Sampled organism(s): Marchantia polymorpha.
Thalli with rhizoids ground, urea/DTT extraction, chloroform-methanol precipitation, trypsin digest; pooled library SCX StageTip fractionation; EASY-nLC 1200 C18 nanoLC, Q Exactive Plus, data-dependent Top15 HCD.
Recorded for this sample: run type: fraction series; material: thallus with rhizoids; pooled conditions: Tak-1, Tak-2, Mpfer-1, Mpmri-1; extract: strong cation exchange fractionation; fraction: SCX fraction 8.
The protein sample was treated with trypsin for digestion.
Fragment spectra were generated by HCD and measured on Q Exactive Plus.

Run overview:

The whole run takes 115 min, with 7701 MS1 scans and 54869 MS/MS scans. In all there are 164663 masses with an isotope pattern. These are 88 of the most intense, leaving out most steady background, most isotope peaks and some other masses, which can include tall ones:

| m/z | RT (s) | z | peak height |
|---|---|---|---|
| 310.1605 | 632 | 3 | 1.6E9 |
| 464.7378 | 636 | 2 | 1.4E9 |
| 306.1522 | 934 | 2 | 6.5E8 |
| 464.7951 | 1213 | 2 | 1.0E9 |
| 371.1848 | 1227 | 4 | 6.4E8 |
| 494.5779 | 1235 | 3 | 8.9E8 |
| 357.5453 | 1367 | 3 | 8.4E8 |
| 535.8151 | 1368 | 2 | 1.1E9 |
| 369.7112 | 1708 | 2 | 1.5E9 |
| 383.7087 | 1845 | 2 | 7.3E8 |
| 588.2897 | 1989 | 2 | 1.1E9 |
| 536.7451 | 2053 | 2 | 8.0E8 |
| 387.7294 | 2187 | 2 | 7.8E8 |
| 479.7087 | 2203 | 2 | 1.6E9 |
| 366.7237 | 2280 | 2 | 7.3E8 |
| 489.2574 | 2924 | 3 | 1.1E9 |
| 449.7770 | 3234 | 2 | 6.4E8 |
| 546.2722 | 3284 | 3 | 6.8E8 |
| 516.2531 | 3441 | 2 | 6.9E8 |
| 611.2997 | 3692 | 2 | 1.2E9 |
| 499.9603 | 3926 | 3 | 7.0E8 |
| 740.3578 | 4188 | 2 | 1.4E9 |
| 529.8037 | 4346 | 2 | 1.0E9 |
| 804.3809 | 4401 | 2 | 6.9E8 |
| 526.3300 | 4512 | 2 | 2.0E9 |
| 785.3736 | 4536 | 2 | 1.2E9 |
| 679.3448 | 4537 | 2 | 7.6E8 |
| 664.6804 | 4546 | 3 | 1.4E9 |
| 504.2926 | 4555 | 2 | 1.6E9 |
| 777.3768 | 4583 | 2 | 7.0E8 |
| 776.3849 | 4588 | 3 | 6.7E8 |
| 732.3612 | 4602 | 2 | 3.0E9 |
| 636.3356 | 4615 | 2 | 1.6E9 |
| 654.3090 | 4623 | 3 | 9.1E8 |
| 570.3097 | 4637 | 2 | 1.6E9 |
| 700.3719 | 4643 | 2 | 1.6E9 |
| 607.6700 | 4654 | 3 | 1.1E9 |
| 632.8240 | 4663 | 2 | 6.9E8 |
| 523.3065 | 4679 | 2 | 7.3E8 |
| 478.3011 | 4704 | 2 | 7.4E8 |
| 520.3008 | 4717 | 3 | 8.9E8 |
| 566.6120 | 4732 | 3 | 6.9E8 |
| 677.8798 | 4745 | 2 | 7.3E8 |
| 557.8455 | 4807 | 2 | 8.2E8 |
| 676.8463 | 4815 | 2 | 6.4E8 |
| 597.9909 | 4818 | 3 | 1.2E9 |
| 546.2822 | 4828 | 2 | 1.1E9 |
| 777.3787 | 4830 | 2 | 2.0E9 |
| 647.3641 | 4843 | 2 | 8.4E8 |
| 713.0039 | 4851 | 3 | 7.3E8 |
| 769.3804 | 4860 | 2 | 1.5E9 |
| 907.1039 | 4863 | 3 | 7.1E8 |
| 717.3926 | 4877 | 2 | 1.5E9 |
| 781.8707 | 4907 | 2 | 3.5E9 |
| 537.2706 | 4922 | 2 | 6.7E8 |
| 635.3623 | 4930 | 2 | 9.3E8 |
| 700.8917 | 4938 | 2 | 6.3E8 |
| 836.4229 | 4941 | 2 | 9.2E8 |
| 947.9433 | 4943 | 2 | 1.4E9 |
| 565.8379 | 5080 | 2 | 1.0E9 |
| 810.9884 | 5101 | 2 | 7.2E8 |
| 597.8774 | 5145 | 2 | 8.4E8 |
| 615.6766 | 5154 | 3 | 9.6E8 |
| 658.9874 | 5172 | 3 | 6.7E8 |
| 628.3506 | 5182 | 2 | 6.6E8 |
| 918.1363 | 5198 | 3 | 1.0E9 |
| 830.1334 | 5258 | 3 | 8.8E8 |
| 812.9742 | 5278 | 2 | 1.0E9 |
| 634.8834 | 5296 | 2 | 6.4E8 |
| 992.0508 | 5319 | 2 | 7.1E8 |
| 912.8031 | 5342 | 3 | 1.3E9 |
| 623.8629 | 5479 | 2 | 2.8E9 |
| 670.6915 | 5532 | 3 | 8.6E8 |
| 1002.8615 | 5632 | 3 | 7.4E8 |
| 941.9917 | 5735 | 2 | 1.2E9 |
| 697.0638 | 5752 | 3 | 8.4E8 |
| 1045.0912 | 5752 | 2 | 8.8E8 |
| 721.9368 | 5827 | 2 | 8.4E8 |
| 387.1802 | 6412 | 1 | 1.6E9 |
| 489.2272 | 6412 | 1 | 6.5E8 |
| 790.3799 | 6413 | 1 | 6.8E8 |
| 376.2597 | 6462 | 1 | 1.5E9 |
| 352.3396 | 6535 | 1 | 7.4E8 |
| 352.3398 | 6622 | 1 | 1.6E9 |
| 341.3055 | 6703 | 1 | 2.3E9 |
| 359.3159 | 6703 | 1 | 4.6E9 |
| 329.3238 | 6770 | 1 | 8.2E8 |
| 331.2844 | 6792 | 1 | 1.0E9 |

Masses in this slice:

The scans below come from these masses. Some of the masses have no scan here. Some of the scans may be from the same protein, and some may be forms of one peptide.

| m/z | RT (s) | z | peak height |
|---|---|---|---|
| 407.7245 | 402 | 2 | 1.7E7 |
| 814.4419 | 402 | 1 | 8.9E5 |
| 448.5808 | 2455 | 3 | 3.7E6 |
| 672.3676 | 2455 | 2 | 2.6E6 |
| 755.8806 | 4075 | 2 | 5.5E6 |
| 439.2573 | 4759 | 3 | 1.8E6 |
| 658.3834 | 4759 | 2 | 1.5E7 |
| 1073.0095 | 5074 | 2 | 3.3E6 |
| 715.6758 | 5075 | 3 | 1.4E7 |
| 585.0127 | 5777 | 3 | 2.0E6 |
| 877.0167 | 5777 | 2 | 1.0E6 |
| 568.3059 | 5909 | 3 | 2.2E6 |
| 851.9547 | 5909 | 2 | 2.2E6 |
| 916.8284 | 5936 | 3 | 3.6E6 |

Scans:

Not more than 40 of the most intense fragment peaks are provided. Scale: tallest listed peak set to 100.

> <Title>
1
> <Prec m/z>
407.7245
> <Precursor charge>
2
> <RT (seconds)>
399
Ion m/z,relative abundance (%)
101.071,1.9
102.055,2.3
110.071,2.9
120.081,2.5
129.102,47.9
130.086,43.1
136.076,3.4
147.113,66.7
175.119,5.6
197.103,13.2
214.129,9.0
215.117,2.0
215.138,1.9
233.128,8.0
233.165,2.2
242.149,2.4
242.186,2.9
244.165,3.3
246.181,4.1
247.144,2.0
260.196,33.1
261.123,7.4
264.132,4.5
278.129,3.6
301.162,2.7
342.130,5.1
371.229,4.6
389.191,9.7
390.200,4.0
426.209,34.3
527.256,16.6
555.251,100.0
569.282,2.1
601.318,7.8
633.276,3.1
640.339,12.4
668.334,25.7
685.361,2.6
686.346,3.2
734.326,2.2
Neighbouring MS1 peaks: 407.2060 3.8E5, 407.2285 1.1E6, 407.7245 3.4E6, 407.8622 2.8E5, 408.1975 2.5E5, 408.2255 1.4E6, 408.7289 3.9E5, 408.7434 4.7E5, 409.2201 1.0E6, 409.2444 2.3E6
Potential peptides:
#1 GRPDEIK	secure, 98%
Fragment matches: Imm-E at 102.055 | y1-H2O at 129.102 | y1-NH3 at 130.086 | y1 at 147.113 | b2-NH3 at 197.103 | b2 at 214.129 | y2-H2O at 242.186 | y2 at 260.196 | b5++ at 278.129 | y5++ at 301.162 | int. PDE at 342.130 | y3-H2O at 371.229 | b4 at 426.209 | a5 at 527.256 | b5 at 555.251 | y5 at 601.318 | a6 at 640.339 | b6 at 668.334

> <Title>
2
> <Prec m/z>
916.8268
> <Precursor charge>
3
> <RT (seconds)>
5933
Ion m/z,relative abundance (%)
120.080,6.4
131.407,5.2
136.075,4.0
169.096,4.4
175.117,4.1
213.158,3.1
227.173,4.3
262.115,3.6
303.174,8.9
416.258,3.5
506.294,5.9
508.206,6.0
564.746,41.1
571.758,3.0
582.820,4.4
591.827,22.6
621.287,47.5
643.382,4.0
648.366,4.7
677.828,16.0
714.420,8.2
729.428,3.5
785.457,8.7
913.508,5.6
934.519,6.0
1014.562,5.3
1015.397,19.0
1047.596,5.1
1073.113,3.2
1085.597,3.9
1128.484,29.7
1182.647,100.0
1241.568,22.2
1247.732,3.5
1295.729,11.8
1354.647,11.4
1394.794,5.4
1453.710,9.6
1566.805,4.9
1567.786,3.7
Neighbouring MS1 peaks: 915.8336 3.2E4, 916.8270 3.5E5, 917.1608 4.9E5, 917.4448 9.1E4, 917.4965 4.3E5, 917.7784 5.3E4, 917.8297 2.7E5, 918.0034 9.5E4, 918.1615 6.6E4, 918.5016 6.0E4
Potential peptides:
#1 DYAEHNDAVLLLVIPATQAANILGAR	secure, 99%
Fragment matches: Imm-Y at 136.075 | int. PA at 169.096 | y1 at 175.117 | int. VL at 213.158 | int. LL at 227.173 | y3 at 303.174 | y4 at 416.258 | b9++ at 508.206 | b10++ at 564.746 | y12-H2O++ at 582.820 | y12++ at 591.827 | b11++ at 621.287 | y6 at 643.382 | y13++ at 648.366 | b12++ at 677.828 | y7 at 714.420 | y8 at 785.457 | y9 at 913.508 | y10 at 1014.562 | b9 at 1015.397 | y11 at 1085.597 | b10 at 1128.484 | y12 at 1182.647 | b11 at 1241.568 | y13 at 1295.729 | b12 at 1354.647 | y14 at 1394.794 | b13 at 1453.710 | b14 at 1566.805

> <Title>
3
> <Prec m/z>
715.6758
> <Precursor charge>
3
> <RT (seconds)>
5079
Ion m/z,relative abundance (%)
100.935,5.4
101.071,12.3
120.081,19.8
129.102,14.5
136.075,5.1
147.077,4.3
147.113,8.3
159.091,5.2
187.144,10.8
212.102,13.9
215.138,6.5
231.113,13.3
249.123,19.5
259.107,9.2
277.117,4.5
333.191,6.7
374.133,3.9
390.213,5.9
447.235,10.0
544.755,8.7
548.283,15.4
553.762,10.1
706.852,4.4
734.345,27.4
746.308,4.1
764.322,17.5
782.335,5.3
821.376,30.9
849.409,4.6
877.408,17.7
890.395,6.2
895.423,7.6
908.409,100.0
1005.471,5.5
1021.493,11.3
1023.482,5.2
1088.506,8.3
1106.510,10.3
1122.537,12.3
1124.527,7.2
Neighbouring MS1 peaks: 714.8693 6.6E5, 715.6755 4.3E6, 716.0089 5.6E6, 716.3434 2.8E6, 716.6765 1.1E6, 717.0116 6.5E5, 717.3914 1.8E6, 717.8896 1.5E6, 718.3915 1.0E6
Potential peptides:
#1 EFDDKFIQTISSGETGGWK	secure, 99%
Fragment matches: Imm-Q at 101.071 | Imm-F at 120.081 | y1-H2O at 129.102 | y1 at 147.113 | Imm-W at 159.091 | int. TI-CO at 187.144 | int. TI at 215.138 | a2 at 249.123 | b2-H2O at 259.107 | b2 at 277.117 | y2 at 333.191 | b3-H2O at 374.133 | y3 at 390.213 | y4 at 447.235 | y5 at 548.283 | b9-H2O++ at 553.762 | y7 at 734.345 | b6-H2O at 764.322 | b6 at 782.335 | y8 at 821.376 | b7-H2O at 877.408 | y9-H2O at 890.395 | b7 at 895.423 | y9 at 908.409 | b8-H2O at 1005.471 | y10 at 1021.493 | b8 at 1023.482 | b9-H2O at 1106.510 | y11 at 1122.537 | b9 at 1124.527

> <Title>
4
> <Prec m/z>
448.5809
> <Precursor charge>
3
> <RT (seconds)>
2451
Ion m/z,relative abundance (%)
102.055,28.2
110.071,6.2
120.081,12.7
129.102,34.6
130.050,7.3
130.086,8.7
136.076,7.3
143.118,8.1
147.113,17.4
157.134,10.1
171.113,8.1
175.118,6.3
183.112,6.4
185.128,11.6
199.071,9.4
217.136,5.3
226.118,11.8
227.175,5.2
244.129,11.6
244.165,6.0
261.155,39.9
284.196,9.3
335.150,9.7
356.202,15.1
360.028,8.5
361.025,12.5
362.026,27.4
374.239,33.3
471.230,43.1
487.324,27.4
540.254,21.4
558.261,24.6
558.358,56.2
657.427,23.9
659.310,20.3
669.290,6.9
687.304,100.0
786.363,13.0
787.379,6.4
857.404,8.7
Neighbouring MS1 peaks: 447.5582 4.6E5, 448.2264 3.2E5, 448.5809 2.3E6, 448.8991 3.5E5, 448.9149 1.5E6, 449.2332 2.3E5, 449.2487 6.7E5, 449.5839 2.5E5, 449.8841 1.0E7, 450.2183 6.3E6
Potential peptides:
#1 RAQDSEVALLNK	secure, 99%
Fragment matches: Imm-E at 102.055 | y1-H2O at 129.102 | y1-NH3 at 130.086 | int. VA-CO at 143.118 | y1 at 147.113 | int. AL-CO at 157.134 | int. VA at 171.113 | int. AL at 185.128 | int. LL at 227.175 | y2-NH3 at 244.129 | y4++ at 244.165 | y2 at 261.155 | int. VAL at 284.196 | b6-H2O++ at 335.150 | b3 at 356.202 | y3 at 374.239 | b4 at 471.230 | y4 at 487.324 | b5-H2O at 540.254 | b5 at 558.261 | y5 at 558.358 | y6 at 657.427 | a6 at 659.310 | b6-H2O at 669.290 | b6 at 687.304 | b8 at 857.404

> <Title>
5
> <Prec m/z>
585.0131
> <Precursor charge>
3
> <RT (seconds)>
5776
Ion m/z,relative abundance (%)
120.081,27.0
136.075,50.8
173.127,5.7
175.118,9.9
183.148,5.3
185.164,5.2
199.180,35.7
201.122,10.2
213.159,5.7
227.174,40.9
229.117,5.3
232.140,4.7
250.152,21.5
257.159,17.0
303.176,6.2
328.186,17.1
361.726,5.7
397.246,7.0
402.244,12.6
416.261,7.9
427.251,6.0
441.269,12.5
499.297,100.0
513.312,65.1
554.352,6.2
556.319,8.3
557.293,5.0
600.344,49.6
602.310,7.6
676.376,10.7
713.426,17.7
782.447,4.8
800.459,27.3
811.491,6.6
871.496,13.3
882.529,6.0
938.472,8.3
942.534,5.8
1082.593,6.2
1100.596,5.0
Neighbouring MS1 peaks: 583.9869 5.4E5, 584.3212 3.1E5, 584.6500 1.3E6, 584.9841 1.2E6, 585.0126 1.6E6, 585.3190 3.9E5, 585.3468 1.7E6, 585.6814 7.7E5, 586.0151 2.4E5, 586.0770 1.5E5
Potential peptides:
#1 ILVDIVSAAASLTPGLGR	secure, 99%
Fragment matches: int. SL-CO at 173.127 | y1 at 175.118 | int. LV-CO at 185.164 | a2 at 199.180 | int. SL at 201.122 | int. LV at 213.159 | b2 at 227.174 | int. DI at 229.117 | y2 at 232.140 | y5++ at 250.152 | int. LVD at 328.186 | y4 at 402.244 | y9-H2O++ at 427.251 | b4 at 441.269 | y5 at 499.297 | b5 at 554.352 | y6 at 600.344 | y7 at 713.426 | y8-H2O at 782.447 | y8 at 800.459 | b8 at 811.491 | y9 at 871.496 | b9 at 882.529 | y10 at 942.534 | y12-H2O at 1082.593 | y12 at 1100.596

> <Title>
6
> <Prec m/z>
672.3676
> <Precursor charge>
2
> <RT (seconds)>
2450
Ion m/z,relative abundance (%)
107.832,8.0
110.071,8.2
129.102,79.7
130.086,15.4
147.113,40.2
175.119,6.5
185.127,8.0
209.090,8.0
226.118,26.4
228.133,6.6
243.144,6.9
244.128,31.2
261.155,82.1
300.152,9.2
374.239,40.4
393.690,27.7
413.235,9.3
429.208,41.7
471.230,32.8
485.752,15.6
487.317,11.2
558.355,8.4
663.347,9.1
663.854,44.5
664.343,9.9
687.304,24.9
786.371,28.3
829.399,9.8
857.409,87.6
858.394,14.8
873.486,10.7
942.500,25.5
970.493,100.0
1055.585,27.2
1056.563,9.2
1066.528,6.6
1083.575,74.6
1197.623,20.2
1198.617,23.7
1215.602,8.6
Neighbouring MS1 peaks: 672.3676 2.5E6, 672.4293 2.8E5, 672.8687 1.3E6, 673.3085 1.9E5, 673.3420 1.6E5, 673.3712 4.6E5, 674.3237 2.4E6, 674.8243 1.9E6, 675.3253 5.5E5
The same neutral mass as scan 4, in a different charge state and at about the same time. The peaks in common include that scan's b4, b6, b8, y1, y2, y3 and y5.
Potential peptides:
#1 RAQDSEVALLNK	secure, 99%
Fragment matches: y1-H2O at 129.102 | y1-NH3 at 130.086 | y1 at 147.113 | int. AL at 185.127 | int. LN at 228.133 | y2-H2O at 243.144 | y2-NH3 at 244.128 | y2 at 261.155 | y3 at 374.239 | b7++ at 393.690 | int. EVAL at 413.235 | b8++ at 429.208 | b4 at 471.230 | b9++ at 485.752 | y5 at 558.355 | prec-NH3++ at 663.854 | b6 at 687.304 | b7 at 786.371 | b8 at 857.409 | a9 at 942.500 | b9 at 970.493 | a10 at 1055.585 | b10 at 1083.575 | b11 at 1197.623 | b11 isotope at 1198.617

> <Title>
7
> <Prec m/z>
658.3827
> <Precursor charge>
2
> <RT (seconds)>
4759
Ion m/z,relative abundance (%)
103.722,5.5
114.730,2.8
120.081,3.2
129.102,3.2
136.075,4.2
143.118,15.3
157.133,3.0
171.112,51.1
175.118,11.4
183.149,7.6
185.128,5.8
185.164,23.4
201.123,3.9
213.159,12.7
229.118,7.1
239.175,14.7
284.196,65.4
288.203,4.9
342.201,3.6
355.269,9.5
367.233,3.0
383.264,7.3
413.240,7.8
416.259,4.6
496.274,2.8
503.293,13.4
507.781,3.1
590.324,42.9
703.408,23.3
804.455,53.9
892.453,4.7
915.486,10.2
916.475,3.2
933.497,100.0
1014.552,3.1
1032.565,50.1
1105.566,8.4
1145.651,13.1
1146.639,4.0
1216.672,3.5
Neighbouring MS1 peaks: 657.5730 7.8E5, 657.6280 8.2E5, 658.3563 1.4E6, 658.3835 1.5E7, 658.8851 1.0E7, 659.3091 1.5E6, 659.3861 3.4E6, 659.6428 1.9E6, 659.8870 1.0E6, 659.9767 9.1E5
Potential peptides:
#1 VALVETLSSQIR	secure, 99%
Fragment matches: a2 at 143.118 | int. AL-CO at 157.133 | b2 at 171.112 | y1 at 175.118 | int. AL at 185.128 | int. LV-CO at 185.164 | int. LS at 201.123 | int. LV at 213.159 | int. VE at 229.118 | b3 at 284.196 | y2 at 288.203 | int. LVE at 342.201 | a4 at 355.269 | b4 at 383.264 | int. ALVE at 413.240 | y3 at 416.259 | y4 at 503.293 | y9-H2O++ at 507.781 | y5 at 590.324 | y6 at 703.408 | y7 at 804.455 | y8-H2O at 915.486 | y8-NH3 at 916.475 | y8 at 933.497 | y9-H2O at 1014.552 | y9 at 1032.565 | y10 at 1145.651

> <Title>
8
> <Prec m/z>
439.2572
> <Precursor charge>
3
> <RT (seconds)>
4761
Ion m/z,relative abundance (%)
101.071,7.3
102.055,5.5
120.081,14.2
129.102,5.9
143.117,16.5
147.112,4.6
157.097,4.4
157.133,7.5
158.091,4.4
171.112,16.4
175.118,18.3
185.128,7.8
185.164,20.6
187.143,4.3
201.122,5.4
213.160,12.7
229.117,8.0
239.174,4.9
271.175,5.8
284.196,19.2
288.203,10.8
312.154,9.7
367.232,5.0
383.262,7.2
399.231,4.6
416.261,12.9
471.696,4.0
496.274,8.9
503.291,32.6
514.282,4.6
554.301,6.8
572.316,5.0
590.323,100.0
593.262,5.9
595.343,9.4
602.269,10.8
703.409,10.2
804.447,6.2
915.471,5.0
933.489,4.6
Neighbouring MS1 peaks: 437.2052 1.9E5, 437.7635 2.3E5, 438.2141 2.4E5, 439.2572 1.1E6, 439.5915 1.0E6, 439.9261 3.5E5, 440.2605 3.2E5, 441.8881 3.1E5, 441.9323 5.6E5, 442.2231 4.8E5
The same neutral mass as scan 7, in a different charge state and at about the same time. Shared peaks include that scan's y1, y2, y3, y4, y5, y6, y7 and y8.
Potential peptides:
#1 VALVETLSSQIR	secure, 99%
Fragment matches: Imm-Q at 101.071 | Imm-E at 102.055 | a2 at 143.117 | int. AL-CO at 157.133 | y1-NH3 at 158.091 | b2 at 171.112 | y1 at 175.118 | int. AL at 185.128 | int. LV-CO at 185.164 | int. LS at 201.122 | int. LV at 213.160 | int. VE at 229.117 | y2-NH3 at 271.175 | b3 at 284.196 | y2 at 288.203 | b4 at 383.262 | y3-NH3 at 399.231 | y3 at 416.261 | y4 at 503.291 | y5-H2O at 572.316 | y5 at 590.323 | b6-H2O at 595.343 | y6 at 703.409 | y7 at 804.447 | y8 at 933.489

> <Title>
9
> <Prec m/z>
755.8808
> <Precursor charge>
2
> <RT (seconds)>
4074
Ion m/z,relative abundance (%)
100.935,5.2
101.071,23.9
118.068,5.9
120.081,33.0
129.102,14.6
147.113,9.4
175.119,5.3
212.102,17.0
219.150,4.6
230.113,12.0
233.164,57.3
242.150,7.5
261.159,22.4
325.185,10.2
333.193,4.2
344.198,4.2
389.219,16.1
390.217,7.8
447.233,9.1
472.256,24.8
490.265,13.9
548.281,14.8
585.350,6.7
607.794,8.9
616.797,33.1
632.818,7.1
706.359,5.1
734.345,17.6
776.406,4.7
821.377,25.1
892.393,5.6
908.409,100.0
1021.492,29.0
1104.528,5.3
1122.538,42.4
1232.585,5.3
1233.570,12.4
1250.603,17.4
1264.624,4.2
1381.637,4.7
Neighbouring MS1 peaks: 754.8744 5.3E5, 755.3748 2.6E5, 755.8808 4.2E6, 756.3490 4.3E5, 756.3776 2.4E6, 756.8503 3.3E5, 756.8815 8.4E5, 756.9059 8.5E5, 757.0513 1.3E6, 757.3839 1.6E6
Against scan 3, this peptide measures about 634.26 Da lighter. Recurring here: that scan's y3, y4, y5, y7, y8, y9, y10 and y11. Moved by the same mass: scan 3's b7 to 261.159 (b2 here), b8 to 389.219 (b3 here), b9 to 490.265 (b4 here).
Potential peptides:
#1 FIQTISSGETGGWK	secure, 99%
Fragment matches: Imm-Q at 101.071 | Imm-F at 120.081 | y1-H2O at 129.102 | y1 at 147.113 | int. QT-H2O at 212.102 | int. QT at 230.113 | a2 at 233.164 | int. IQ at 242.150 | b2 at 261.159 | y2 at 333.193 | b3 at 389.219 | y3 at 390.217 | y4 at 447.233 | b4-H2O at 472.256 | b4 at 490.265 | y5 at 548.281 | y12-H2O++ at 616.797 | y7 at 734.345 | y8 at 821.377 | y9 at 908.409 | y10 at 1021.492 | b11-NH3 at 1104.528 | y11 at 1122.538 | y12-H2O at 1232.585 | y12-NH3 at 1233.570 | y12 at 1250.603

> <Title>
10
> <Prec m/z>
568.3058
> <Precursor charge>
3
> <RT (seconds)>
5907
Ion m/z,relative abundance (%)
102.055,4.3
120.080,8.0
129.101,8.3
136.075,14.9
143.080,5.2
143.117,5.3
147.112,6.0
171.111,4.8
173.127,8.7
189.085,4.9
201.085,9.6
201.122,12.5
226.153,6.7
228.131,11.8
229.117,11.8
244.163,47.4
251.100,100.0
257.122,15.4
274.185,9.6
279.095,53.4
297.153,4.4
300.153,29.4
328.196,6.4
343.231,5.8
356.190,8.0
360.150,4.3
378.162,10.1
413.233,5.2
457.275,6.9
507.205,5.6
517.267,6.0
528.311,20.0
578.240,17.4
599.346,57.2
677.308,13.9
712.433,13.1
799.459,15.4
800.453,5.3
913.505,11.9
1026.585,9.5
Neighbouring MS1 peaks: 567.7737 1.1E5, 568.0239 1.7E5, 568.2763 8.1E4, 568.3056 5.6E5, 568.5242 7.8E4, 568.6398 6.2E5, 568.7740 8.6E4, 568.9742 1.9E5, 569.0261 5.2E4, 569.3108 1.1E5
Potential peptides:
#1 DYVEAVLNSLAANVPK	secure, 99%
Fragment matches: Imm-E at 102.055 | y1-H2O at 129.101 | Imm-Y at 136.075 | int. AA at 143.080 | int. AV-CO at 143.117 | y1 at 147.112 | int. AV at 171.111 | int. SL-CO at 173.127 | int. EA at 201.085 | int. SL at 201.122 | y2-H2O at 226.153 | int. LN at 228.131 | int. VE at 229.117 | y2 at 244.163 | a2 at 251.100 | int. AAN at 257.122 | b2 at 279.095 | int. VEA at 300.153 | y3 at 343.231 | int. AANV at 356.190 | b3-H2O at 360.150 | b3 at 378.162 | int. EAVL at 413.233 | y4 at 457.275 | b4 at 507.205 | y5 at 528.311 | b5 at 578.240 | y6 at 599.346 | b6 at 677.308 | y7 at 712.433 | y8 at 799.459 | y9 at 913.505 | y10 at 1026.585

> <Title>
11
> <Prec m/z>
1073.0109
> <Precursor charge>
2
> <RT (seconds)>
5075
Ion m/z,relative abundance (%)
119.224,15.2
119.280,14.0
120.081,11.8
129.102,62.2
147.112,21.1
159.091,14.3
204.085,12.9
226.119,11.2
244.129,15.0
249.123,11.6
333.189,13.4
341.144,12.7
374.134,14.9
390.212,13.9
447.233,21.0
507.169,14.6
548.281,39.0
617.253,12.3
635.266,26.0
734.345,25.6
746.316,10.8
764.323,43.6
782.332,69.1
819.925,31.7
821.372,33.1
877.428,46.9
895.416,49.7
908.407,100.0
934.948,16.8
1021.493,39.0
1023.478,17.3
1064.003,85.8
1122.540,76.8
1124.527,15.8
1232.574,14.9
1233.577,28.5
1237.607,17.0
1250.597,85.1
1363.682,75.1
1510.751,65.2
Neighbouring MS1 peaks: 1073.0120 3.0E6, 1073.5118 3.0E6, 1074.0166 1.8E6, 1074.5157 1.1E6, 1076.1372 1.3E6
The same neutral mass as scan 3, in a different charge state and at about the same time. The peaks in common include scan 3's y3, y4, y5, y7, y8, y9, y10 and y11.
Potential peptides:
#1 EFDDKFIQTISSGETGGWK	secure, 99%
Fragment matches: Imm-F at 120.081 | y1-H2O at 129.102 | y1 at 147.112 | Imm-W at 159.091 | int. DK at 244.129 | a2 at 249.123 | y2 at 333.189 | b3-H2O at 374.134 | y3 at 390.212 | y4 at 447.233 | b4 at 507.169 | y5 at 548.281 | b5-H2O at 617.253 | b5 at 635.266 | y7 at 734.345 | b6-H2O at 764.323 | b6 at 782.332 | y15++ at 819.925 | y8 at 821.372 | b7 at 895.416 | y9 at 908.407 | y17++ at 934.948 | y10 at 1021.493 | b8 at 1023.478 | prec-H2O++ at 1064.003 | y11 at 1122.540 | b9 at 1124.527 | y12-NH3 at 1233.577 | b10 at 1237.607 | y12 at 1250.597 | y13 at 1363.682 | y14 at 1510.751

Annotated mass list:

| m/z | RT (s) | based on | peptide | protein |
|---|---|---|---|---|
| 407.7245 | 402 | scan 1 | GRPDEIK | dynamin GTPase (A0A176WGT2) |
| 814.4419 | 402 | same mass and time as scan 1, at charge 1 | GRPDEIK | dynamin GTPase (A0A176WGT2) |
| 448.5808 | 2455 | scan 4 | RAQDSEVALLNK | dynamin GTPase (A0A176WGT2) |
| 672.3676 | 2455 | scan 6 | RAQDSEVALLNK | dynamin GTPase (A0A176WGT2) |
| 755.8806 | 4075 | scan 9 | FIQTISSGETGGWK | dynamin GTPase (A0A176WGT2) |
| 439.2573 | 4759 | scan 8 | VALVETLSSQIR | dynamin GTPase (A0A176WGT2) |
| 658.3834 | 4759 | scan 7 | VALVETLSSQIR | dynamin GTPase (A0A176WGT2) |
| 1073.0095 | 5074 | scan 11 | EFDDKFIQTISSGETGGWK | dynamin GTPase (A0A176WGT2) |
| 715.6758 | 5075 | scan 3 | EFDDKFIQTISSGETGGWK | dynamin GTPase (A0A176WGT2) |
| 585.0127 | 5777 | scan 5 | ILVDIVSAAASLTPGLGR | dynamin GTPase (A0A176WGT2) |
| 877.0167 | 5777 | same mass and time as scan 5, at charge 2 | ILVDIVSAAASLTPGLGR | dynamin GTPase (A0A176WGT2) |
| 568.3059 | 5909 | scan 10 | DYVEAVLNSLAANVPK | dynamin GTPase (A0A176WGT2) |
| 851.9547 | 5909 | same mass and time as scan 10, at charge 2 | DYVEAVLNSLAANVPK | dynamin GTPase (A0A176WGT2) |
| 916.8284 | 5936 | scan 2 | DYAEHNDAVLLLVIPATQAANILGAR | dynamin GTPase (A0A176WGT2) |

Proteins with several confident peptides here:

- Scans 1, 2, 3, 4, 5, 6, 7, 8, 9, 10 and 11: 8 peptides of dynamin GTPase (AXG93_1838s1110, A0A176WGT2). These scans cover residues 122-128, 160-185, 286-297, 346-364, 437-454, 521-532 and 775-790 of its 955 residues.